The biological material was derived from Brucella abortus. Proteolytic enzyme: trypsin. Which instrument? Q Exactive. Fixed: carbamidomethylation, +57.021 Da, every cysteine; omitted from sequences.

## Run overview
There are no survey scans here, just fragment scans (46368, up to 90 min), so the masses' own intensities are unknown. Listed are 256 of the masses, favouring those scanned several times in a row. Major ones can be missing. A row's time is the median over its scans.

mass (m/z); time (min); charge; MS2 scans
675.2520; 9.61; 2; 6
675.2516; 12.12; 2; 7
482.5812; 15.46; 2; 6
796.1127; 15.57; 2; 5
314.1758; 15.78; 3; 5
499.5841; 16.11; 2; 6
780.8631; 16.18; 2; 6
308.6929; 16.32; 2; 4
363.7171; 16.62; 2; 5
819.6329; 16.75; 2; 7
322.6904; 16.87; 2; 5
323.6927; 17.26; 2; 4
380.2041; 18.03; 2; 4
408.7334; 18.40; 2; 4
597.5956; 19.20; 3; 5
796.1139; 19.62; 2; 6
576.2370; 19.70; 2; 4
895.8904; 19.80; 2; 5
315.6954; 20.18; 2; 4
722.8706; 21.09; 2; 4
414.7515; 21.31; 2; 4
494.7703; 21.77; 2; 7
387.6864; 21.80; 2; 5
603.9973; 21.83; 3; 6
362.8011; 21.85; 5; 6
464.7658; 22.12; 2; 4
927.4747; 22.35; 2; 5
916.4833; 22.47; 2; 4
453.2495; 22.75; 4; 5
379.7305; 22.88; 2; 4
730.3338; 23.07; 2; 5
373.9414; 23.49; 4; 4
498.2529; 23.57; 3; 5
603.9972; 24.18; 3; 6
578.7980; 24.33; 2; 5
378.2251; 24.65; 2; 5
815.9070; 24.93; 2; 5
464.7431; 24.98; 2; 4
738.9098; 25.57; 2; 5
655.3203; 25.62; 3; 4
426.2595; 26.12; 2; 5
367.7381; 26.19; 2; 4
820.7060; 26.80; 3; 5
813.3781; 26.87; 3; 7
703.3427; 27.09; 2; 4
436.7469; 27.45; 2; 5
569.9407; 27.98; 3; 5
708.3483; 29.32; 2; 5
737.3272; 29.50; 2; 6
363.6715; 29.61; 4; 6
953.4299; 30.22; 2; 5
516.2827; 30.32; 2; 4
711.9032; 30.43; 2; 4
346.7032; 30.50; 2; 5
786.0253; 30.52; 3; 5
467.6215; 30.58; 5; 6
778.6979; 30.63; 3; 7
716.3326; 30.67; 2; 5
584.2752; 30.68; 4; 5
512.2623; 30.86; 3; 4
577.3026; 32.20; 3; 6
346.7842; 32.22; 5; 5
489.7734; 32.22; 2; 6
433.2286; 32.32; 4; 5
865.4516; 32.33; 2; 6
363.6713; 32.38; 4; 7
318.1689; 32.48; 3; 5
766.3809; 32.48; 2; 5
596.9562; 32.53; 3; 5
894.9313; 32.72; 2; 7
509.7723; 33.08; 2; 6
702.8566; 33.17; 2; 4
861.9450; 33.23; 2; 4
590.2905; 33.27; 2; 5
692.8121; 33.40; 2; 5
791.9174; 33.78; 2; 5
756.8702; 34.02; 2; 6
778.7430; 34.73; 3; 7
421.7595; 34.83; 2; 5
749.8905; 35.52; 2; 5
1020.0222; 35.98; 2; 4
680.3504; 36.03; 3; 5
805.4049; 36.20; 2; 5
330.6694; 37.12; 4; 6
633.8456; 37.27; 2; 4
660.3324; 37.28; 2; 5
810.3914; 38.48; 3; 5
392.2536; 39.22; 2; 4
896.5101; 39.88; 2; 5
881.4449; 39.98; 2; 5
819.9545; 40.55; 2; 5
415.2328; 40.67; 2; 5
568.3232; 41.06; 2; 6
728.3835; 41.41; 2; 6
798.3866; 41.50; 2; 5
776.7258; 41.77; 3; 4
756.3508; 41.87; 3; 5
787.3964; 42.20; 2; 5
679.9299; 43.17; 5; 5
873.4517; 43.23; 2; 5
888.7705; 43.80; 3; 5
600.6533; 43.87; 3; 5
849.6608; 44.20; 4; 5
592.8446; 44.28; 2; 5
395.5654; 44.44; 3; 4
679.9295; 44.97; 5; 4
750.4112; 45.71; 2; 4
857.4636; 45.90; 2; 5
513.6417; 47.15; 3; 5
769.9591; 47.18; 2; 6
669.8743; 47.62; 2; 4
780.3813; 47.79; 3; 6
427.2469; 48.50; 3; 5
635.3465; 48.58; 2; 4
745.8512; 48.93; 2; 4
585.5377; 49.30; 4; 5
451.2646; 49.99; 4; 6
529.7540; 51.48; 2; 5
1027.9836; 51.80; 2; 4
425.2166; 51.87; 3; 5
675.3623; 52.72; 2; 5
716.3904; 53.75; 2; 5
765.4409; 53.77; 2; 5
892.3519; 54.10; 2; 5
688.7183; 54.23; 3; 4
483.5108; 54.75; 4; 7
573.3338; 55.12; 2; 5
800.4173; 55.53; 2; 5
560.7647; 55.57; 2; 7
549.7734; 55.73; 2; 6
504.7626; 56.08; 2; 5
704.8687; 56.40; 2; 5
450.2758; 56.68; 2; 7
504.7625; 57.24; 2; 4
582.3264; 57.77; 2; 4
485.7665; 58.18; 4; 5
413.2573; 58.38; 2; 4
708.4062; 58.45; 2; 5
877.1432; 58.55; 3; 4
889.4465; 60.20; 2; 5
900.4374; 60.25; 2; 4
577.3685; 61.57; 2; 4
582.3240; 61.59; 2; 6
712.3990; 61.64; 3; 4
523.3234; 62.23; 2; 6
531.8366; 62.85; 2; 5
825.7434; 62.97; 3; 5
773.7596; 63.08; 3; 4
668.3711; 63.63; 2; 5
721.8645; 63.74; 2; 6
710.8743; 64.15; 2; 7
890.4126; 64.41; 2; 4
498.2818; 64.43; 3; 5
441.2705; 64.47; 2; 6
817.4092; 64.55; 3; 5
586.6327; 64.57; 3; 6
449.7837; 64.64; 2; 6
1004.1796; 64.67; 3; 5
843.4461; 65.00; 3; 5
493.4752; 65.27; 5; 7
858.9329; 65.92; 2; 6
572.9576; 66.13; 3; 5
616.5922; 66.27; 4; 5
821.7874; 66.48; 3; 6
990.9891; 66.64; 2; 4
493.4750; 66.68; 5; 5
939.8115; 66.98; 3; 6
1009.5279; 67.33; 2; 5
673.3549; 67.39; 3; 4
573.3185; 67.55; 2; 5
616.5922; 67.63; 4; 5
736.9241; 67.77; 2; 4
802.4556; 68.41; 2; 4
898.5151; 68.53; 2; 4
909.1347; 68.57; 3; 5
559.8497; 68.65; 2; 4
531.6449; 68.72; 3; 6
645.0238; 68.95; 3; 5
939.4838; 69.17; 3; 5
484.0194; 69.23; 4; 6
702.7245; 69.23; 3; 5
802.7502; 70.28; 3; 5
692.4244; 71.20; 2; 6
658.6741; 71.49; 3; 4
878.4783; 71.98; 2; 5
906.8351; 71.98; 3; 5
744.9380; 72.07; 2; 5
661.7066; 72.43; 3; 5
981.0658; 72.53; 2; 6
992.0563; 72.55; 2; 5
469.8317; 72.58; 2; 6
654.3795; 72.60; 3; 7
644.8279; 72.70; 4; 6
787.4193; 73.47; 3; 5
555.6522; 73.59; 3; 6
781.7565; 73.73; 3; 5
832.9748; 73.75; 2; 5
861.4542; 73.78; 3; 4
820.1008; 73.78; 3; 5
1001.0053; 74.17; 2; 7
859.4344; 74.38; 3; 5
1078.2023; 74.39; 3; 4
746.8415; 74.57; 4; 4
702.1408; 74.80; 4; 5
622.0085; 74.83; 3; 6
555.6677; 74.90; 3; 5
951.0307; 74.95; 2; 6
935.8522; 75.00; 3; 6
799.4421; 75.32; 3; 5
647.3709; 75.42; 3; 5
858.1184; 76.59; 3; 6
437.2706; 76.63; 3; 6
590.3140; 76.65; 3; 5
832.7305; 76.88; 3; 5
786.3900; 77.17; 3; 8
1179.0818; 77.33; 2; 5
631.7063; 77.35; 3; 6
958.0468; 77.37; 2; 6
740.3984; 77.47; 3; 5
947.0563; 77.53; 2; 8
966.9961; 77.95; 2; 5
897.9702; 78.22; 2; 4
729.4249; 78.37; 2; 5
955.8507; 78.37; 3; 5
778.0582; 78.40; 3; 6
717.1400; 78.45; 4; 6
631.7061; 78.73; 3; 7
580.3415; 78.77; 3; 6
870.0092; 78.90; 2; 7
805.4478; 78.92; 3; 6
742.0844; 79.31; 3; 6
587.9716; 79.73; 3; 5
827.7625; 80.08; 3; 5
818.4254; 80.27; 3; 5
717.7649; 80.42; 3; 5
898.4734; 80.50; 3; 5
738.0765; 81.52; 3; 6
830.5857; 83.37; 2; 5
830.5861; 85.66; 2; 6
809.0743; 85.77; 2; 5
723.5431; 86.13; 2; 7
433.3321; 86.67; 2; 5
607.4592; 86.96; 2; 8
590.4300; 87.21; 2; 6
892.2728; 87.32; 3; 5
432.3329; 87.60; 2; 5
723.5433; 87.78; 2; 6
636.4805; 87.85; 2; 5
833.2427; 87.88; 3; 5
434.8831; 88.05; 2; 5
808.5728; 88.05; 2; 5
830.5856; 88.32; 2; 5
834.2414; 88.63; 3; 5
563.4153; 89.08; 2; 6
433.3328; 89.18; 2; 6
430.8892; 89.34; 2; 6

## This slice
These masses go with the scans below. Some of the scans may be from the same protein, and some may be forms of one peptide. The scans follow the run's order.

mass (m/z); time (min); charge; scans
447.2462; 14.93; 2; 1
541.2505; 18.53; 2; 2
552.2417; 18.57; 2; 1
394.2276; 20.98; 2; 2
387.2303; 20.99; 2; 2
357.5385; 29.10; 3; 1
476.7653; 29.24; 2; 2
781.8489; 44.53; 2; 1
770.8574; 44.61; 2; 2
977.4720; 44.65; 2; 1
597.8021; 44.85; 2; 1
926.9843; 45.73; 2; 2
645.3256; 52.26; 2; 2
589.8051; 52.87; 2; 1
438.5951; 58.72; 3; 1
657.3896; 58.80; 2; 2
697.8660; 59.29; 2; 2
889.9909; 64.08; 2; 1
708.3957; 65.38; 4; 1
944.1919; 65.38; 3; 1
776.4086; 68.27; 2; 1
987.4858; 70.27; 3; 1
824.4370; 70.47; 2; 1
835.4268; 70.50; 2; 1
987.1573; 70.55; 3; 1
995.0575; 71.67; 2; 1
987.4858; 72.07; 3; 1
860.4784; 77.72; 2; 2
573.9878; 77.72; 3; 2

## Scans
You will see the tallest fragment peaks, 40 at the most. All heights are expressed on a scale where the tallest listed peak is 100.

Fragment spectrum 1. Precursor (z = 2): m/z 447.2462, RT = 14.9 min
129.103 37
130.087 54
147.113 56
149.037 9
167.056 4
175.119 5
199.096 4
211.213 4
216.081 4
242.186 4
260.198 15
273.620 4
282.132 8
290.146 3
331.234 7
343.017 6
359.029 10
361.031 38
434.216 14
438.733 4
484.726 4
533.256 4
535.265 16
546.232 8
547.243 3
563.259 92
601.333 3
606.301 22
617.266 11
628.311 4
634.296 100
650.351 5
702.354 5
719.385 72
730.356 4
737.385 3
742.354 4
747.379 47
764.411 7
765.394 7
First choice: RYNEALK
Reliability: 0.99
Lower-ranked matches: none
From: DegT/DnrJ/EryC1/StrS family protein (BruAb1_1588, Q57BS1)
Ion assignments: y1-H2O = 129.103 | y1-NH3 = 130.087 | y1 = 147.113 | y2-H2O = 242.186 | y2 = 260.198 | b4-NH3++ = 273.620 | b4++ = 282.132 | y3 = 331.234 | b3 = 434.216 | precursor-NH3++ = 438.733 | a4 = 535.265 | b4-NH3 = 546.232 | b4 = 563.259 | a5 = 606.301 | b5-NH3 = 617.266 | b5 = 634.296 | a6 = 719.385 | b6-NH3 = 730.356 | y6 = 737.385 | b6 = 747.379

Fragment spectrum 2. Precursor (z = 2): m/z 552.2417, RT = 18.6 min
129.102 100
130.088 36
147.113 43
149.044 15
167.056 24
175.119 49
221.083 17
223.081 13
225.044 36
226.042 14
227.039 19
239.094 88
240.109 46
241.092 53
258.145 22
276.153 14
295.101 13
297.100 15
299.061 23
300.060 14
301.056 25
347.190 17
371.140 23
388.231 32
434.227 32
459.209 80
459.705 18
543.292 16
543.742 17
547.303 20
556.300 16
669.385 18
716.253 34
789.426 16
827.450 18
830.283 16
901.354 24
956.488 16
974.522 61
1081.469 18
First choice: GETQYDNVR + a sodium ion in place of a proton (+21.982 Da) (site open)
Reliability: 0.90
Lower-ranked matches: none
From: DegT/DnrJ/EryC1/StrS family protein (BruAb1_1588, Q57BS1)
Ion assignments: y1 = 175.119 | y3 = 388.231 | y7++ = 459.209 | b6 = 716.253

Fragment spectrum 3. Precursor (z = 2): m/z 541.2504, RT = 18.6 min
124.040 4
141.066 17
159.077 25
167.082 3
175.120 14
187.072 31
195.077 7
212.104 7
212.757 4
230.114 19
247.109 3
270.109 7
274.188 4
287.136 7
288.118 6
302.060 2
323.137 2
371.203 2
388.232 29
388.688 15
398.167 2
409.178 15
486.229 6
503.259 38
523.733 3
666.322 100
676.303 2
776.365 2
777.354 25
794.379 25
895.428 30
First choice: GETQYDNVR
Reliability: 0.99
Lower-ranked matches: none
From: DegT/DnrJ/EryC1/StrS family protein (BruAb1_1588, Q57BS1)
Ion assignments: a2 = 159.077 | y1 = 175.120 | b2 = 187.072 | int(TQ-H2O) = 212.104 | int(TQ) = 230.114 | b3-H2O = 270.109 | y2 = 274.188 | b3 = 288.118 | y3-NH3 = 371.203 | y3 = 388.232 | y6-H2O++ = 388.688 | b4-H2O = 398.167 | y4-NH3 = 486.229 | y4 = 503.259 | y5 = 666.322 | y6-H2O = 776.365 | y6-NH3 = 777.354 | y6 = 794.379 | y7 = 895.428

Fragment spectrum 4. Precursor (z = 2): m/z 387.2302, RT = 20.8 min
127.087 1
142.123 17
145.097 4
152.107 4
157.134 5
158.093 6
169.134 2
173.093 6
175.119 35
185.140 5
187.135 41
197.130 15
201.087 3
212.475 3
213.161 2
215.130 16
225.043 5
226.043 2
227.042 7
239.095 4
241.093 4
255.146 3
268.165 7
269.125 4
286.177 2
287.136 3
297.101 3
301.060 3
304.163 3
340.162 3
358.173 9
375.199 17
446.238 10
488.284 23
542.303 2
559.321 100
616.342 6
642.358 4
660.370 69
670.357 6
First choice: ITAIAER
Reliability: 0.70
Lower-ranked matches: LTALAER 0.25
Leucine and isoleucine cannot be told apart here.
From: DegT/DnrJ/EryC1/StrS family protein (BruAb1_1588, Q57BS1)
Ion assignments under the best match: int(TA-CO) = 145.097 | y1-NH3 = 158.093 | int(TA) = 173.093 | y1 = 175.119 | b2-H2O = 197.130 | int(AE) = 201.087 | b3-H2O = 268.165 | b3 = 286.177 | y2-NH3 = 287.136 | y2 = 304.163 | y3-NH3 = 358.173 | y3 = 375.199 | y4 = 488.284 | y5 = 559.321 | y6-H2O = 642.358 | y6 = 660.370

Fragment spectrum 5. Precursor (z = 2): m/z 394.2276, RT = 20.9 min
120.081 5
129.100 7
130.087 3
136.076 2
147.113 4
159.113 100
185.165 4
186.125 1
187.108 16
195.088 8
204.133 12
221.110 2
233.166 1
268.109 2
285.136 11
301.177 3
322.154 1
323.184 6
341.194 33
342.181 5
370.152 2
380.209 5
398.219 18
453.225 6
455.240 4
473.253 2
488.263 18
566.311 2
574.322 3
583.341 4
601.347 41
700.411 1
First choice: SVLFHGK
Reliability: 0.99
Lower-ranked matches: none
From: DegT/DnrJ/EryC1/StrS family protein (BruAb1_1588, Q57BS1)
Ion assignments: immonium F = 120.081 | y1-NH3 = 130.087 | y1 = 147.113 | a2 = 159.113 | y2-H2O = 186.125 | b2 = 187.108 | int(HG) = 195.088 | y2 = 204.133 | int(FH) = 285.136 | y5++ = 301.177 | y3-H2O = 323.184 | y3 = 341.194 | int(LFH) = 398.219 | int(LFHG) = 455.240 | y4 = 488.263 | b5-H2O = 566.311 | y5 = 601.347 | y6 = 700.411

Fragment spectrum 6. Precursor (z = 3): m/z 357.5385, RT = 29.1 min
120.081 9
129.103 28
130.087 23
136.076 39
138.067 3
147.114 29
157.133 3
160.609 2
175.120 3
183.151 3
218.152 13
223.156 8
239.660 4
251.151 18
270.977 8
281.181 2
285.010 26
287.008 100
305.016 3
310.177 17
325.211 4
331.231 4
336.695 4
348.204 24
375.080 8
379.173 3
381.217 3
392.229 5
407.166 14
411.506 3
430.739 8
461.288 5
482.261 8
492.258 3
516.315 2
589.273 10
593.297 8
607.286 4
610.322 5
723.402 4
First choice: PLHLQTAYK
Reliability: 0.99
Lower-ranked matches: none
From: DegT/DnrJ/EryC1/StrS family protein (BruAb1_1588, Q57BS1)
Ion assignments: y1-H2O = 129.103 | y1-NH3 = 130.087 | immonium Y = 136.076 | y1 = 147.114 | a2 = 183.151 | y2 = 310.177 | b6-H2O++ = 336.695 | b3 = 348.204 | y3 = 381.217 | y7++ = 430.739 | b4 = 461.288 | y4 = 482.261 | y5-NH3 = 593.297 | y5 = 610.322 | y6 = 723.402

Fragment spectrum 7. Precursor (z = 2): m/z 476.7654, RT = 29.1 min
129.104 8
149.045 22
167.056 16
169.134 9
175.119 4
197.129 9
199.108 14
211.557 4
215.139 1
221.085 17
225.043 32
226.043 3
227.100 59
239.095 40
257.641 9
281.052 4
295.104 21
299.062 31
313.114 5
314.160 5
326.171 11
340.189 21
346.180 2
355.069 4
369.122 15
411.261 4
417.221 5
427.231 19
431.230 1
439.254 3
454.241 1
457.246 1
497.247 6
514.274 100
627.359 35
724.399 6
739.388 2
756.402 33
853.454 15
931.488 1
First choice: VPELPAGNR
Reliability: 0.99
Lower-ranked matches: none
From: DegT/DnrJ/EryC1/StrS family protein (BruAb1_1588, Q57BS1)
Ion assignments: a2 = 169.134 | y1 = 175.119 | b2 = 197.129 | y5++ = 257.641 | b3 = 326.171 | int(PEL) = 340.189 | y3 = 346.180 | a4 = 411.261 | y4 = 417.221 | y8++ = 427.231 | b4 = 439.254 | y5-NH3 = 497.247 | y5 = 514.274 | y6 = 627.359 | y7 = 756.402 | y8 = 853.454

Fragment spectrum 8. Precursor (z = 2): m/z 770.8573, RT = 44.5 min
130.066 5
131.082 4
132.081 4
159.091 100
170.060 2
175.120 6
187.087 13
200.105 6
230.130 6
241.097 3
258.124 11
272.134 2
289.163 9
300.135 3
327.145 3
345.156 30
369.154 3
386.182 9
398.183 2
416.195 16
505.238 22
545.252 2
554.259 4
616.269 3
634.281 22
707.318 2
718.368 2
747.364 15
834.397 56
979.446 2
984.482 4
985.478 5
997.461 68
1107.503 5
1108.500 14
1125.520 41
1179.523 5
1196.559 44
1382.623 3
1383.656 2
First choice: SAWAQYSIESENR
Reliability: 0.99
Lower-ranked matches: none
From: DegT/DnrJ/EryC1/StrS family protein (BruAb1_1588, Q57BS1)
Ion assignments: a2 = 131.082 | immonium W = 159.091 | y1 = 175.120 | int(AQ) = 200.105 | int(AW-CO) = 230.130 | int(AW) = 258.124 | y2-NH3 = 272.134 | y2 = 289.163 | b3-H2O = 327.145 | b3 = 345.156 | int(WAQ) = 386.182 | b4-H2O = 398.183 | b4 = 416.195 | y4 = 505.238 | y9-H2O++ = 554.259 | y5-H2O = 616.269 | y5 = 634.281 | b6 = 707.318 | y6 = 747.364 | y7 = 834.397 | y8-H2O = 979.446 | y8 = 997.461 | y9-H2O = 1107.503 | y9-NH3 = 1108.500 | y9 = 1125.520 | y10-NH3 = 1179.523 | y10 = 1196.559

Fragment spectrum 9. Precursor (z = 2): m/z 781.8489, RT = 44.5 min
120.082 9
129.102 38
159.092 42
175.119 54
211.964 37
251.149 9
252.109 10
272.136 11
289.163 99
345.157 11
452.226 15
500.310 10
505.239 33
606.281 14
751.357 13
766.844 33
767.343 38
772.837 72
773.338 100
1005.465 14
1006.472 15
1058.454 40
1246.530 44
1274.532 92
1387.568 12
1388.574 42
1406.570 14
First choice: unassigned

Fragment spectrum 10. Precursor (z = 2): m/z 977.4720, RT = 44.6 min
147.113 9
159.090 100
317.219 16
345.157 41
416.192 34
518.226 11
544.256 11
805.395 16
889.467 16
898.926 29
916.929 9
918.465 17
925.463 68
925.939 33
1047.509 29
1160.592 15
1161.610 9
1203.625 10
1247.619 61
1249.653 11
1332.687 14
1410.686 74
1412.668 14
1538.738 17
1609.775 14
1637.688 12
Against scan 8, the neutral mass is about 413.23 Da heavier. The peaks in common include that scan's b3 and b4. Moved by the same mass: scan 8's y4 to 918.465 (y8 here), y5 to 1047.509 (y9 here), y6 to 1160.592 (y10 here), y7 to 1247.619 (y11 here), y8 to 1410.686 (y12 here).
First choice: SAWAQYSIESENRDGLK
Reliability: 0.99
Lower-ranked matches: none
From: DegT/DnrJ/EryC1/StrS family protein (BruAb1_1588, Q57BS1)
Ion assignments: y1 = 147.113 | immonium W = 159.090 | y3 = 317.219 | b3 = 345.157 | b4 = 416.192 | b5 = 544.256 | y14++ = 805.395 | y8 = 918.465 | y9 = 1047.509 | y10 = 1160.592 | y11 = 1247.619 | y12 = 1410.686 | y13 = 1538.738 | y14 = 1609.775

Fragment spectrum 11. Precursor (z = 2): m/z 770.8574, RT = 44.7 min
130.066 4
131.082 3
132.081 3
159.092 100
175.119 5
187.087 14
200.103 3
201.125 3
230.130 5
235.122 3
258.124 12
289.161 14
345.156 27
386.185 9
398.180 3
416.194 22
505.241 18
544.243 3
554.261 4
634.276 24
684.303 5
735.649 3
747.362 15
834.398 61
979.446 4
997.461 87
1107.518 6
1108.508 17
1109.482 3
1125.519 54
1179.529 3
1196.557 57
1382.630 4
The same precursor as scan 8 and at about the same time. Shared peaks include that scan's y2, y4, y5, y6, y7, y8, y9 and y10.
First choice: SAWAQYSIESENR
Reliability: 0.99
Lower-ranked matches: none
From: DegT/DnrJ/EryC1/StrS family protein (BruAb1_1588, Q57BS1)
Ion assignments: a2 = 131.082 | immonium W = 159.092 | y1 = 175.119 | int(AQ) = 200.103 | int(SI) = 201.125 | int(AW-CO) = 230.130 | int(AW) = 258.124 | y2 = 289.161 | b3 = 345.156 | int(WAQ) = 386.185 | b4-H2O = 398.180 | b4 = 416.194 | y4 = 505.241 | b5 = 544.243 | y9-H2O++ = 554.261 | y5 = 634.276 | y6 = 747.362 | y7 = 834.398 | y8-H2O = 979.446 | y8 = 997.461 | y9-H2O = 1107.518 | y9-NH3 = 1108.508 | y9 = 1125.519 | y10-NH3 = 1179.529 | y10 = 1196.557 | y11 = 1382.630

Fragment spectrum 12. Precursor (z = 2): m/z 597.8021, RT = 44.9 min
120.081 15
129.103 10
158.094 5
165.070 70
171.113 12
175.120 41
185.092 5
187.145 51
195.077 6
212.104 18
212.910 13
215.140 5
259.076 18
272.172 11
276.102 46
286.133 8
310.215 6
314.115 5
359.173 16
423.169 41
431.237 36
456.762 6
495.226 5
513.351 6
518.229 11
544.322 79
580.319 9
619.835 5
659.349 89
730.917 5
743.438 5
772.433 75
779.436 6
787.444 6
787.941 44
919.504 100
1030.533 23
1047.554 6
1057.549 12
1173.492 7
First choice: M(ox)QFIDLGAQR
Reliability: 0.99
Lower-ranked matches: none
From: DegT/DnrJ/EryC1/StrS family protein (BruAb1_1588, Q57BS1)
Ion assignments: immonium F = 120.081 | y1-NH3 = 158.094 | int(LG) = 171.113 | y1 = 175.120 | b2-CH4SO = 212.104 | b2-NH3 = 259.076 | b2 = 276.102 | b3-CH4SO = 359.173 | b3 = 423.169 | y4 = 431.237 | y5 = 544.322 | y6 = 659.349 | y7 = 772.433 | y8 = 919.504 | y9-NH3 = 1030.533 | y9 = 1047.554

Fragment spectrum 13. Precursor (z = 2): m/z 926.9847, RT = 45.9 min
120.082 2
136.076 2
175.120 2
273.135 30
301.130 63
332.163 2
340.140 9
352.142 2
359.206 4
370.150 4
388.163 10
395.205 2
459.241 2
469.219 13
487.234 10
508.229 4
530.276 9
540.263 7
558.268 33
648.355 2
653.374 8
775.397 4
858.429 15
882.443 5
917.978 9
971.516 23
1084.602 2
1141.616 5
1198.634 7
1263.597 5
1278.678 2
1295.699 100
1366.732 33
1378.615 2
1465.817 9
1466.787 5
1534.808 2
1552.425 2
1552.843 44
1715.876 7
First choice: HYSVAPGGLPVSESLPSR
Reliability: 0.99
Lower-ranked matches: none
From: DegT/DnrJ/EryC1/StrS family protein (BruAb1_1588, Q57BS1)
Ion assignments: immonium Y = 136.076 | y1 = 175.120 | a2 = 273.135 | b2 = 301.130 | y3 = 359.206 | b3-H2O = 370.150 | b3 = 388.163 | b4-H2O = 469.219 | b4 = 487.234 | a5 = 530.276 | b5-H2O = 540.263 | b5 = 558.268 | y13++ = 648.355 | y7 = 775.397 | b9 = 882.443 | precursor-H2O++ = 917.978 | y9 = 971.516 | y10 = 1084.602 | y11 = 1141.616 | y12 = 1198.634 | y13-NH3 = 1278.678 | y13 = 1295.699 | y14 = 1366.732 | y15 = 1465.817 | y16-H2O = 1534.808 | y16 = 1552.843 | y17 = 1715.876

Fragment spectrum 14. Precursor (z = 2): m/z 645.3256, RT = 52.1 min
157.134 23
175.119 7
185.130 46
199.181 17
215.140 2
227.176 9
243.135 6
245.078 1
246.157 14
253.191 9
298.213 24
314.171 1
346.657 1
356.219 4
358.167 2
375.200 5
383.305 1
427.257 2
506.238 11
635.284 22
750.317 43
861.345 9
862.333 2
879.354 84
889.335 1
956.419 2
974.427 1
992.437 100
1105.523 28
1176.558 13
First choice: LAILEDEMEAR
Reliability: 0.99
Lower-ranked matches: none
From: DegT/DnrJ/EryC1/StrS family protein (BruAb1_1588, Q57BS1)
Ion assignments: a2 = 157.134 | y1 = 175.119 | b2 = 185.130 | int(IL-CO) = 199.181 | int(LE-CO) = 215.140 | int(IL) = 227.176 | int(LE) = 243.135 | int(ED) = 245.078 | y2 = 246.157 | b3 = 298.213 | int(ILE) = 356.219 | y3 = 375.200 | int(AILE) = 427.257 | y4 = 506.238 | y5 = 635.284 | y6 = 750.317 | y7-H2O = 861.345 | y7-NH3 = 862.333 | y7 = 879.354 | y8-H2O = 974.427 | y8 = 992.437 | y9 = 1105.523 | y10 = 1176.558

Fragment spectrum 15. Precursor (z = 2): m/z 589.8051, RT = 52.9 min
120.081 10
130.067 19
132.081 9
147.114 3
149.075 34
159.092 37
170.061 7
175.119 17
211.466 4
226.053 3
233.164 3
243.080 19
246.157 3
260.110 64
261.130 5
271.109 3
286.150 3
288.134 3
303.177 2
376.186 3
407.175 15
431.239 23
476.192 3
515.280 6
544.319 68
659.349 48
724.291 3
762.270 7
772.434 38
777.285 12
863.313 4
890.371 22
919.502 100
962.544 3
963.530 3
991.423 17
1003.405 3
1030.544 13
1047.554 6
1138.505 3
Relative to scan 12, this peptide measures about 15.99 Da lighter. Recurring here: scan 12's y1, y4, y5, y6, y7, y8 and y9. Moved by the same mass: scan 12's b2 to 260.110, b3 to 407.175.
First choice: MQFIDLGAQR
Reliability: 0.99
Lower-ranked matches: none
From: DegT/DnrJ/EryC1/StrS family protein (BruAb1_1588, Q57BS1)
Ion assignments: immonium F = 120.081 | y1 = 175.119 | b2-NH3 = 243.080 | b2 = 260.110 | y2-NH3 = 286.150 | y2 = 303.177 | int(FID) = 376.186 | b3 = 407.175 | y4 = 431.239 | y9-H2O++ = 515.280 | y5 = 544.319 | y6 = 659.349 | y7 = 772.434 | y8 = 919.502 | y9-NH3 = 1030.544 | y9 = 1047.554

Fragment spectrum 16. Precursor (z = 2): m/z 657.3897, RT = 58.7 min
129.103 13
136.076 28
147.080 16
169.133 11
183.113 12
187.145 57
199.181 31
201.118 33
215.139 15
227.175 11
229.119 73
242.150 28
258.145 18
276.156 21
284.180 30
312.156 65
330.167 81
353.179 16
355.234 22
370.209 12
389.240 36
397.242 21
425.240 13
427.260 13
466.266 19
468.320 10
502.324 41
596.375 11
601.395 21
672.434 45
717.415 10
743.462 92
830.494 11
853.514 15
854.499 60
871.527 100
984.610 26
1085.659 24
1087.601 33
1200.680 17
First choice: LDTIQAAVLLEK
Reliability: 0.99
Lower-ranked matches: none
From: DegT/DnrJ/EryC1/StrS family protein (BruAb1_1588, Q57BS1)
Ion assignments: y1-H2O = 129.103 | int(TI-CO) = 187.145 | int(TI) = 215.139 | b2 = 229.119 | int(IQ) = 242.150 | y2-H2O = 258.145 | y2 = 276.156 | b3-H2O = 312.156 | b3 = 330.167 | int(QAAV) = 370.209 | y3 = 389.240 | b4-H2O = 425.240 | y8-H2O++ = 427.260 | y4 = 502.324 | y5 = 601.395 | y6 = 672.434 | y7 = 743.462 | y8-H2O = 853.514 | y8-NH3 = 854.499 | y8 = 871.527 | y9 = 984.610 | y10 = 1085.659 | y11 = 1200.680
Probably co-isolated: LLGAELVLTEGAK (2+), giving b2 = 227.175 | b4 = 355.234 | y7 = 717.415 | y8 = 830.494 | y11 = 1087.601

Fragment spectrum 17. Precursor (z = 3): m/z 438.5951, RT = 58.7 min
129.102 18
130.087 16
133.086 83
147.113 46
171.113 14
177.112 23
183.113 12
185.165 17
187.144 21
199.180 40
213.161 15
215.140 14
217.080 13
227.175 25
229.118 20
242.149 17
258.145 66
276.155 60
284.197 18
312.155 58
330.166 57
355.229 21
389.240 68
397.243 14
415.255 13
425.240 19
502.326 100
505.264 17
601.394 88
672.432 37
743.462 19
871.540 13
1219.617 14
Same neutral mass as scan 16, at another charge and at about the same time. The peaks in common include scan 16's b3, y2, y3, y4, y5, y6, y7 and y8.
First choice: LDTIQAAVLLEK
Reliability: 0.99
Lower-ranked matches: none
From: DegT/DnrJ/EryC1/StrS family protein (BruAb1_1588, Q57BS1)
Ion assignments: y1-H2O = 129.102 | y1-NH3 = 130.087 | y1 = 147.113 | int(AV) = 171.113 | int(VL-CO) = 185.165 | int(TI-CO) = 187.144 | int(LL-CO) = 199.180 | int(VL) = 213.161 | int(TI) = 215.140 | int(DT) = 217.080 | int(LL) = 227.175 | b2 = 229.118 | int(IQ) = 242.149 | y2-H2O = 258.145 | y2 = 276.155 | int(AVL) = 284.197 | b3-H2O = 312.155 | b3 = 330.166 | y3 = 389.240 | b4-H2O = 425.240 | y4 = 502.326 | y5 = 601.394 | y6 = 672.432 | y7 = 743.462 | y8 = 871.540

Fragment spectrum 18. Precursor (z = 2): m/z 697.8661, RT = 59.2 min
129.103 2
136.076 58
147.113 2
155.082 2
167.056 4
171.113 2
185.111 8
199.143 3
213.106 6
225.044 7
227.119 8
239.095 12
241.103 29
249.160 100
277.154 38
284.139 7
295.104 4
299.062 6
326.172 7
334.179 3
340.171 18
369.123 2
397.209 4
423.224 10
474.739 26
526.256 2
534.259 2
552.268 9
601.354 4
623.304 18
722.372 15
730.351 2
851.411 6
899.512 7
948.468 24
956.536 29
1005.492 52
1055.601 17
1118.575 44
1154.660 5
First choice: YILGPEVAEFEK
Reliability: 0.99
Lower-ranked matches: none
From: DegT/DnrJ/EryC1/StrS family protein (BruAb1_1588, Q57BS1)
Ion assignments: y1-H2O = 129.103 | immonium Y = 136.076 | y1 = 147.113 | int(GP) = 155.082 | int(LG) = 171.113 | a2 = 249.160 | b2 = 277.154 | int(PEV) = 326.172 | int(LGPE) = 397.209 | y3 = 423.224 | y8++ = 474.739 | y4-H2O = 534.259 | y4 = 552.268 | y5 = 623.304 | y6 = 722.372 | y7 = 851.411 | y8 = 948.468 | y9 = 1005.492 | y10 = 1118.575

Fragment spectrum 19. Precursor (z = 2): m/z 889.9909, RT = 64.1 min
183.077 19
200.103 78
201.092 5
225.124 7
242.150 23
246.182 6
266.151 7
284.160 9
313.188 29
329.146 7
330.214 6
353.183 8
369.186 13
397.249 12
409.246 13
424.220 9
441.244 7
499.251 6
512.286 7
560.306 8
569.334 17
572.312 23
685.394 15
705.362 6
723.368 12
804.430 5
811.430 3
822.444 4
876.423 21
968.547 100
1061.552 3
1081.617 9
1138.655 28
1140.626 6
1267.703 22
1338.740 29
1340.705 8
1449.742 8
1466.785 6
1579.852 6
First choice: AQLQAEGIPSVIYYVK
Reliability: 0.99
Lower-ranked matches: none
From: DegT/DnrJ/EryC1/StrS family protein (BruAb1_1588, Q57BS1)
Ion assignments: b2-NH3 = 183.077 | b2 = 200.103 | int(QL) = 242.150 | y2 = 246.182 | int(PSV-H2O) = 266.151 | int(PSV) = 284.160 | b3 = 313.188 | int(QAE) = 329.146 | int(IPSV) = 397.249 | y3 = 409.246 | b4-NH3 = 424.220 | b4 = 441.244 | b5 = 512.286 | int(PSVIY) = 560.306 | y4 = 572.312 | y5 = 685.394 | int(PSVIYY) = 723.368 | b8 = 811.430 | y8 = 968.547 | y9 = 1081.617 | y10 = 1138.655 | y11 = 1267.703 | y12 = 1338.740 | y13-NH3 = 1449.742 | y13 = 1466.785 | y14 = 1579.852

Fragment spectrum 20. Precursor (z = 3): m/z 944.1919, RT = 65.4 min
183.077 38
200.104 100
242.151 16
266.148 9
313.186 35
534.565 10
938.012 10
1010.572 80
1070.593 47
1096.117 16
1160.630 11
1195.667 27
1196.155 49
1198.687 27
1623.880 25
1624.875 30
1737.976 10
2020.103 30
Against scan 19, this peptide measures about 1051.59 Da heavier. The peaks in common include scan 19's b2 and b3. Shifted by that mass: that scan's y4 to 1623.880 (y13 here), y8 to 2020.103 (y17 here).
First choice: AQLQAEGIPSVIYYVKPLHLQTAYK
Reliability: 0.90
Lower-ranked matches: none
From: DegT/DnrJ/EryC1/StrS family protein (BruAb1_1588, Q57BS1)
Ion assignments: b2-NH3 = 183.077 | b2 = 200.104 | int(QL) = 242.151 | b3 = 313.186 | y17++ = 1010.572 | y9 = 1070.593 | y21++ = 1195.667 | y10 = 1198.687 | y13 = 1623.880 | y13 M+1 = 1624.875 | y17 = 2020.103

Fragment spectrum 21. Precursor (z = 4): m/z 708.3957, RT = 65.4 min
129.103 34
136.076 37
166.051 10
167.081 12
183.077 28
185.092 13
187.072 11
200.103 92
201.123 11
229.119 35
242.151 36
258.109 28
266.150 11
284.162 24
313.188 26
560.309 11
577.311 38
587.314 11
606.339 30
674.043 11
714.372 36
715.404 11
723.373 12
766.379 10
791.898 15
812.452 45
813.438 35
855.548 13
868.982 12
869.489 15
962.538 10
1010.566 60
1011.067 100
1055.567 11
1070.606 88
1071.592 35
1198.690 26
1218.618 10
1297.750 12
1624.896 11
Same neutral mass as scan 20, at another charge and at about the same time. The peaks in common include scan 20's b2, b3, y9, y10 and y17++.
First choice: AQLQAEGIPSVIYYVKPLHLQTAYK
Reliability: 0.90
Lower-ranked matches: none
From: DegT/DnrJ/EryC1/StrS family protein (BruAb1_1588, Q57BS1)
Ion assignments: y1-H2O = 129.103 | immonium Y = 136.076 | int(PS-H2O) = 167.081 | b2-NH3 = 183.077 | int(PS) = 185.092 | int(EG) = 187.072 | b2 = 200.103 | int(QL) = 242.151 | int(AEG) = 258.109 | int(PSV-H2O) = 266.150 | int(PSV) = 284.162 | b3 = 313.188 | int(PSVIY) = 560.309 | y17+++ = 674.043 | int(PSVIYY) = 723.373 | y13++ = 812.452 | y14++ = 868.982 | y14++ M+1 = 869.489 | y17++ = 1010.566 | y17++ M+1 = 1011.067 | y9 = 1070.606 | y10 = 1198.690 | y11 = 1297.750

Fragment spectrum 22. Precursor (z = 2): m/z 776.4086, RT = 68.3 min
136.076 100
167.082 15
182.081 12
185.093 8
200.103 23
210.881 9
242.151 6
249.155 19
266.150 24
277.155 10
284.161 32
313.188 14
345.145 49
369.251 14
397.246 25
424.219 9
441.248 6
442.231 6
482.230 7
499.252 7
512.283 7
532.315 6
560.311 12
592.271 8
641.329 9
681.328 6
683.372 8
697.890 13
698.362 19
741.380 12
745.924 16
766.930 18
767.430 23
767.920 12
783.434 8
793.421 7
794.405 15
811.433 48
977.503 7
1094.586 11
Against scan 19, this peptide measures about 227.16 Da lighter. Shared peaks include that scan's b2, b3, b4, b5 and b8. Moved by the same mass: scan 19's y3 to 182.081 (y1 here), y4 to 345.145 (y2 here), y8 to 741.380 (y6 here).
First choice: AQLQAEGIPSVIYY
Reliability: 0.99
Lower-ranked matches: none
From: DegT/DnrJ/EryC1/StrS family protein (BruAb1_1588, Q57BS1)
Ion assignments: immonium Y = 136.076 | int(PS-H2O) = 167.082 | y1 = 182.081 | int(PS) = 185.093 | b2 = 200.103 | int(QL) = 242.151 | int(PSV-H2O) = 266.150 | int(IY) = 277.155 | int(PSV) = 284.161 | b3 = 313.188 | y2 = 345.145 | int(IPSV) = 397.246 | b4-NH3 = 424.219 | b4 = 441.248 | int(LQAE) = 442.231 | b5 = 512.283 | int(PSVIY) = 560.311 | b6 = 641.329 | b7-NH3 = 681.328 | y6 = 741.380 | a8 = 783.434 | b8-H2O = 793.421 | b8-NH3 = 794.405 | b8 = 811.433 | b10-H2O = 977.503 | b11 = 1094.586

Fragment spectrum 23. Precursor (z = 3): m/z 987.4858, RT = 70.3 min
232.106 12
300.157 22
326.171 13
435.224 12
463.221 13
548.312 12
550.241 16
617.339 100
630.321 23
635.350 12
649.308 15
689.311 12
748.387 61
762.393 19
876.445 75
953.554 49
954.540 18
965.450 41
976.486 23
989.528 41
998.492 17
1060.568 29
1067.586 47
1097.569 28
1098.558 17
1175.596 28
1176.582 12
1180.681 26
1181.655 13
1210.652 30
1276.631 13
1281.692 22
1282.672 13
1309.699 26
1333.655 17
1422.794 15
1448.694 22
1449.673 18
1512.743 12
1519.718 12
First choice: LGEYLGVEHVIACAN(deam)GTDALQMPLMTR
Reliability: 0.98
Lower-ranked matches: none
From: DegT/DnrJ/EryC1/StrS family protein (BruAb1_1588, Q57BS1)
Ion assignments: b3 = 300.157 | a4 = 435.224 | b4 = 463.221 | y5 = 617.339 | y11-NH3++ = 630.321 | y6 = 748.387 | y7 = 876.445 | y8 = 989.528 | b9 = 998.492 | y9 = 1060.568 | b10 = 1097.569 | y10 = 1175.596 | b11 = 1210.652 | y11 = 1276.631 | b12 = 1281.692 | y12 = 1333.655 | y13 = 1448.694 | b14 = 1512.743 | y14 = 1519.718

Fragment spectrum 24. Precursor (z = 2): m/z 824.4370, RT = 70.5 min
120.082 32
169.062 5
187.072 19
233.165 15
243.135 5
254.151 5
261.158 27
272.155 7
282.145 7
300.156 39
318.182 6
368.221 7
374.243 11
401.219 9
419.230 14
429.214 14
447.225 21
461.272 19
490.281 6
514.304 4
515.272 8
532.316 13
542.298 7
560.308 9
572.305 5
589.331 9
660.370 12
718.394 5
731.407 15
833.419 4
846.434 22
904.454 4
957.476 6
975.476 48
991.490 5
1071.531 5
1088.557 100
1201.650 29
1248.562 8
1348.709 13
First choice: EGLFIIEDAAQSIGGK
Reliability: 0.99
Lower-ranked matches: none
From: DegT/DnrJ/EryC1/StrS family protein (BruAb1_1588, Q57BS1)
Ion assignments: immonium F = 120.082 | b2-H2O = 169.062 | b2 = 187.072 | int(IE) = 243.135 | y3 = 261.158 | b3-H2O = 282.145 | b3 = 300.156 | int(GLF) = 318.182 | y4 = 374.243 | a4 = 419.230 | b4-H2O = 429.214 | b4 = 447.225 | y5 = 461.272 | a5 = 532.316 | b5-H2O = 542.298 | b5 = 560.308 | y6-NH3 = 572.305 | y6 = 589.331 | y7 = 660.370 | y8 = 731.407 | y9 = 846.434 | y10-H2O = 957.476 | y10 = 975.476 | y11-NH3 = 1071.531 | y11 = 1088.557 | y12 = 1201.650 | y13 = 1348.709

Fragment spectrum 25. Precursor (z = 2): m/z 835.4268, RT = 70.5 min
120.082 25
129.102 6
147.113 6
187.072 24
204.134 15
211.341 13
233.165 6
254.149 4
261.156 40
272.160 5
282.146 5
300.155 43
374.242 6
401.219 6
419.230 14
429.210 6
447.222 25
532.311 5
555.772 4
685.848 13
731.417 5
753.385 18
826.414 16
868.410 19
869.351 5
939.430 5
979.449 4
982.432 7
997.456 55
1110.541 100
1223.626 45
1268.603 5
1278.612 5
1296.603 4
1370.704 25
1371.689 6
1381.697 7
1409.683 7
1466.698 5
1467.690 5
Against scan 24, the neutral mass is about 21.98 Da heavier. Recurring here: scan 24's b2, b3, b4, y3, y4 and y8. Shifted by that mass: scan 24's y9 to 868.410, y10 to 997.456, y11 to 1110.541, y12 to 1223.626, y13 to 1370.704.
First choice: EGLFIIEDAAQSIGGK plus a sodium ion in place of a proton (+21.982 Da), site not determined
Reliability: 0.90
Lower-ranked matches: none
From: DegT/DnrJ/EryC1/StrS family protein (BruAb1_1588, Q57BS1)
Ion assignments: immonium F = 120.082 | y1-H2O = 129.102 | y1 = 147.113 | b2 = 187.072 | y2 = 204.134 | y3 = 261.156 | a3 = 272.160 | b3-H2O = 282.146 | b3 = 300.155 | y4 = 374.242 | a4 = 419.230 | b4-H2O = 429.210 | b4 = 447.222 | y11++ = 555.772 | y13++ = 685.848 | y8 = 731.417 | precursor-H2O++ = 826.414 | y9 = 868.410 | b8 = 939.430 | y10-H2O = 979.449 | y10 = 997.456 | y11 = 1110.541 | y12 = 1223.626 | b12-H2O = 1278.612 | b12 = 1296.603 | y13 = 1370.704 | a13 = 1381.697 | b13 = 1409.683 | b14 = 1466.698 | b14 M+1 = 1467.690

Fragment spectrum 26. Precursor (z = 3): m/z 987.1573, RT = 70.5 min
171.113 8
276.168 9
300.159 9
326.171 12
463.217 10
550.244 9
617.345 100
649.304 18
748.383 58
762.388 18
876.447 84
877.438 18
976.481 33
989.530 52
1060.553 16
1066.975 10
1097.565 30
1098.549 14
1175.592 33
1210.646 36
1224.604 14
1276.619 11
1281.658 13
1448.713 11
Relative to scan 23, the neutral mass is about 0.99 Da lighter. Shared peaks include that scan's b11, y5, y6, y7, y8, y9, y10 and y11.
First choice: LGEYLGVEHVIACANGTDALQMPLMTR
Reliability: 0.99
Lower-ranked matches: none
From: DegT/DnrJ/EryC1/StrS family protein (BruAb1_1588, Q57BS1)
Ion assignments: b2 = 171.113 | y2 = 276.168 | b3 = 300.159 | b4 = 463.217 | y5 = 617.345 | y6 = 748.383 | y7 = 876.447 | y8 = 989.530 | y9 = 1060.553 | b10 = 1097.565 | y10 = 1175.592 | b11 = 1210.646 | y11 = 1276.619

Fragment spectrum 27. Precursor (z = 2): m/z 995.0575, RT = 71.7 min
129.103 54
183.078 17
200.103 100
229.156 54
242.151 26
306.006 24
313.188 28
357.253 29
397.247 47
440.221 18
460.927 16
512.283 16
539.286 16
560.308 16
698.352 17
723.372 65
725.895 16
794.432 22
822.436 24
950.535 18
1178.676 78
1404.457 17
Against scan 19, this peptide measures about 210.13 Da heavier. Shared peaks include that scan's b2, b3 and b5. Moved by the same mass: scan 19's y8 to 1178.676 (y10 here).
First choice: AQLQAEGIPSVIYYVKPL
Reliability: 0.90
Lower-ranked matches: none
From: DegT/DnrJ/EryC1/StrS family protein (BruAb1_1588, Q57BS1)
Ion assignments: b2-NH3 = 183.078 | b2 = 200.103 | y2 = 229.156 | int(QL) = 242.151 | b3 = 313.188 | y3 = 357.253 | int(IPSV) = 397.247 | int(IYY) = 440.221 | b5 = 512.283 | int(VIYY) = 539.286 | int(PSVIY) = 560.308 | b7 = 698.352 | int(PSVIYY) = 723.372 | y17-H2O++ = 950.535 | y10 = 1178.676

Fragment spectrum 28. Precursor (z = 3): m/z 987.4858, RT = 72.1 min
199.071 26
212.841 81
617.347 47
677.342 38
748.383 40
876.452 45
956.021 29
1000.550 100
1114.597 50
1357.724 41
Same precursor as scan 23, but 2 min later. Shared peaks include that scan's y5, y6 and y7.
First choice: LGEYLGVEHVIACAN(deam)GTDALQMPLMTR
Reliability: 0.60
Lower-ranked matches: none
From: DegT/DnrJ/EryC1/StrS family protein (BruAb1_1588, Q57BS1), if the peptide is right
Ion assignments: y5 = 617.347 | y6 = 748.383 | y7 = 876.452

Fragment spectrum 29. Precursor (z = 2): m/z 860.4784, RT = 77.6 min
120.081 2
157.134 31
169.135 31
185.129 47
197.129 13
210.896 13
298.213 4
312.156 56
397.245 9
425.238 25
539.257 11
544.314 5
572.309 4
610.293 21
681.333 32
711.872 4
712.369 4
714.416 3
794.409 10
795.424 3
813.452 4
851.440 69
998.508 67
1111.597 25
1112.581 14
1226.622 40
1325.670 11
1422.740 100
First choice: AIIPVDLFGLAASYNR
Reliability: 0.99
Lower-ranked matches: none
From: DegT/DnrJ/EryC1/StrS family protein (BruAb1_1588, Q57BS1)
Ion assignments: immonium F = 120.081 | a2 = 157.134 | int(PV-CO) = 169.135 | b2 = 185.129 | int(PV) = 197.129 | b3 = 298.213 | int(PVD) = 312.156 | int(IPVD) = 425.238 | y4 = 539.257 | int(PVDLF) = 572.309 | y5 = 610.293 | y6 = 681.333 | y13++ = 711.872 | y13++ M+1 = 712.369 | y7 = 794.409 | y8 = 851.440 | y9 = 998.508 | y10 = 1111.597 | y11 = 1226.622 | y12 = 1325.670 | y13 = 1422.740

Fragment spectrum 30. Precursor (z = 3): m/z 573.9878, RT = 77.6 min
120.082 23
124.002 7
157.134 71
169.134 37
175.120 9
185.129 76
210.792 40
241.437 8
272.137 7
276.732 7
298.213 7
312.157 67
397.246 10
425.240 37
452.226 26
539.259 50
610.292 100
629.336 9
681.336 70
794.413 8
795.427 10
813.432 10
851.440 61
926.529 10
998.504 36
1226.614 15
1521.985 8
The same neutral mass as scan 29, in a different charge state and at about the same time. The peaks in common include that scan's b3, y4, y5, y6, y7, y8, y9 and y11.
First choice: AIIPVDLFGLAASYNR
Reliability: 0.99
Lower-ranked matches: none
From: DegT/DnrJ/EryC1/StrS family protein (BruAb1_1588, Q57BS1)
Ion assignments: immonium F = 120.082 | a2 = 157.134 | y1 = 175.120 | b2 = 185.129 | y2-NH3 = 272.137 | b3 = 298.213 | int(PVD) = 312.157 | int(IPVD) = 425.240 | y3 = 452.226 | y4 = 539.259 | y5 = 610.292 | y6 = 681.336 | y7 = 794.413 | y8 = 851.440 | b9 = 926.529 | y9 = 998.504 | y11 = 1226.614

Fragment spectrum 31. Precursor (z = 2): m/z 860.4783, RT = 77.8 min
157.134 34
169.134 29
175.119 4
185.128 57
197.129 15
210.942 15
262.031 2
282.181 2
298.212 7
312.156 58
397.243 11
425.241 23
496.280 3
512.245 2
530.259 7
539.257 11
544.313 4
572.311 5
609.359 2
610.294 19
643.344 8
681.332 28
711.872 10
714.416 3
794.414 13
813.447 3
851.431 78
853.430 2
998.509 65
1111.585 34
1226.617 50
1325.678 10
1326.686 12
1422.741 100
The same precursor as scan 29 and at about the same time. Shared peaks include that scan's y7, y8, y9, y10, y11, y12, y13 and y13++.
First choice: AIIPVDLFGLAASYNR
Reliability: 0.99
Lower-ranked matches: none
From: DegT/DnrJ/EryC1/StrS family protein (BruAb1_1588, Q57BS1)
Ion assignments: a2 = 157.134 | int(PV-CO) = 169.134 | y1 = 175.119 | b2 = 185.128 | int(PV) = 197.129 | b3 = 298.212 | int(PVD) = 312.156 | int(IPVD) = 425.241 | y4 = 539.257 | int(PVDLF) = 572.311 | b6 = 609.359 | y5 = 610.294 | y6 = 681.332 | y13++ = 711.872 | y7 = 794.414 | y8 = 851.431 | y9 = 998.509 | y10 = 1111.585 | y11 = 1226.617 | y12 = 1325.678 | y12 M+1 = 1326.686 | y13 = 1422.741

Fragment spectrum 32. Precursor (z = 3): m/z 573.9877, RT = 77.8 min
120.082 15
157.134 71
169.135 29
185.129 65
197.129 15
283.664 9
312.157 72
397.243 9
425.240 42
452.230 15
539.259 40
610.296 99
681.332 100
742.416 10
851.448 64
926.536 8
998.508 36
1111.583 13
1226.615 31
The same precursor as scan 30 and at about the same time. Recurring here: that scan's b2, b9, y3, y4, y5, y6, y9 and y11.
First choice: AIIPVDLFGLAASYNR
Reliability: 0.99
Lower-ranked matches: none
From: DegT/DnrJ/EryC1/StrS family protein (BruAb1_1588, Q57BS1)
Ion assignments: immonium F = 120.082 | a2 = 157.134 | int(PV-CO) = 169.135 | b2 = 185.129 | int(PV) = 197.129 | int(PVD) = 312.157 | int(IPVD) = 425.240 | y3 = 452.230 | y4 = 539.259 | y5 = 610.296 | y6 = 681.332 | b9 = 926.536 | y9 = 998.508 | y10 = 1111.583 | y11 = 1226.615

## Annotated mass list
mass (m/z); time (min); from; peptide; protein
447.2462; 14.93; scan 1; RYNEALK; DegT/DnrJ/EryC1/StrS family protein (Q57BS1)
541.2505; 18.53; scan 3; GETQYDNVR; DegT/DnrJ/EryC1/StrS family protein (Q57BS1)
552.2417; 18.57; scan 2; GETQYDNVR with a sodium ion in place of a proton (+21.982 Da) (unlocalised); DegT/DnrJ/EryC1/StrS family protein (Q57BS1)
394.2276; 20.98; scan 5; SVLFHGK; DegT/DnrJ/EryC1/StrS family protein (Q57BS1)
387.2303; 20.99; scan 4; ITAIAER (I or L uncertain); DegT/DnrJ/EryC1/StrS family protein (Q57BS1)
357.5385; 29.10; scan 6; PLHLQTAYK; DegT/DnrJ/EryC1/StrS family protein (Q57BS1)
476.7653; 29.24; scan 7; VPELPAGNR; DegT/DnrJ/EryC1/StrS family protein (Q57BS1)
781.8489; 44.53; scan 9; unassigned; -
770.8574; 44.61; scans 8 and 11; SAWAQYSIESENR; DegT/DnrJ/EryC1/StrS family protein (Q57BS1)
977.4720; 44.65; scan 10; SAWAQYSIESENRDGLK; DegT/DnrJ/EryC1/StrS family protein (Q57BS1)
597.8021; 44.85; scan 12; M(ox)QFIDLGAQR; DegT/DnrJ/EryC1/StrS family protein (Q57BS1)
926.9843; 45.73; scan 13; HYSVAPGGLPVSESLPSR; DegT/DnrJ/EryC1/StrS family protein (Q57BS1)
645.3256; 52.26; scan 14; LAILEDEMEAR; DegT/DnrJ/EryC1/StrS family protein (Q57BS1)
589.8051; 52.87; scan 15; MQFIDLGAQR; DegT/DnrJ/EryC1/StrS family protein (Q57BS1)
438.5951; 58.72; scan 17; LDTIQAAVLLEK; DegT/DnrJ/EryC1/StrS family protein (Q57BS1)
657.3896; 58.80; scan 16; LDTIQAAVLLEK; DegT/DnrJ/EryC1/StrS family protein (Q57BS1)
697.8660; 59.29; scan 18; YILGPEVAEFEK; DegT/DnrJ/EryC1/StrS family protein (Q57BS1)
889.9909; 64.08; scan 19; AQLQAEGIPSVIYYVK; DegT/DnrJ/EryC1/StrS family protein (Q57BS1)
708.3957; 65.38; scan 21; AQLQAEGIPSVIYYVKPLHLQTAYK; DegT/DnrJ/EryC1/StrS family protein (Q57BS1)
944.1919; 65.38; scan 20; AQLQAEGIPSVIYYVKPLHLQTAYK; DegT/DnrJ/EryC1/StrS family protein (Q57BS1)
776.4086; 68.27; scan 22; AQLQAEGIPSVIYY; DegT/DnrJ/EryC1/StrS family protein (Q57BS1)
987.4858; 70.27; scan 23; LGEYLGVEHVIACAN(deam)GTDALQMPLMTR; DegT/DnrJ/EryC1/StrS family protein (Q57BS1)
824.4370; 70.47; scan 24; EGLFIIEDAAQSIGGK; DegT/DnrJ/EryC1/StrS family protein (Q57BS1)
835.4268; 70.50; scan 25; EGLFIIEDAAQSIGGK with a sodium ion in place of a proton (+21.982 Da) (unlocalised); DegT/DnrJ/EryC1/StrS family protein (Q57BS1)
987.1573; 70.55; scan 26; LGEYLGVEHVIACANGTDALQMPLMTR; DegT/DnrJ/EryC1/StrS family protein (Q57BS1)
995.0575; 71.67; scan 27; AQLQAEGIPSVIYYVKPL; DegT/DnrJ/EryC1/StrS family protein (Q57BS1)
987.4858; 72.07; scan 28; LGEYLGVEHVIACAN(deam)GTDALQMPLMTR (uncertain); DegT/DnrJ/EryC1/StrS family protein (Q57BS1), if the peptide is right
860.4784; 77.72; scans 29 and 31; AIIPVDLFGLAASYNR; DegT/DnrJ/EryC1/StrS family protein (Q57BS1)
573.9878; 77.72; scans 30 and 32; AIIPVDLFGLAASYNR; DegT/DnrJ/EryC1/StrS family protein (Q57BS1)

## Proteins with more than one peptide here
- Scans 1, 2, 3, 4, 5, 6, 7, 8, 10, 11, 12, 13, 14, 15, 16, 17, 18, 19, 20, 21, 22, 23, 24, 25, 26, 27, 29, 30, 31 and 32: 20 peptides of DegT/DnrJ/EryC1/StrS family protein (BruAb1_1588, Q57BS1). These scans cover residues 1-10, 30-41, 43-69, 132-170, 215-230, 237-259, 265-271 and 276-344 of its 374 residues. Scan 28 may belong here too.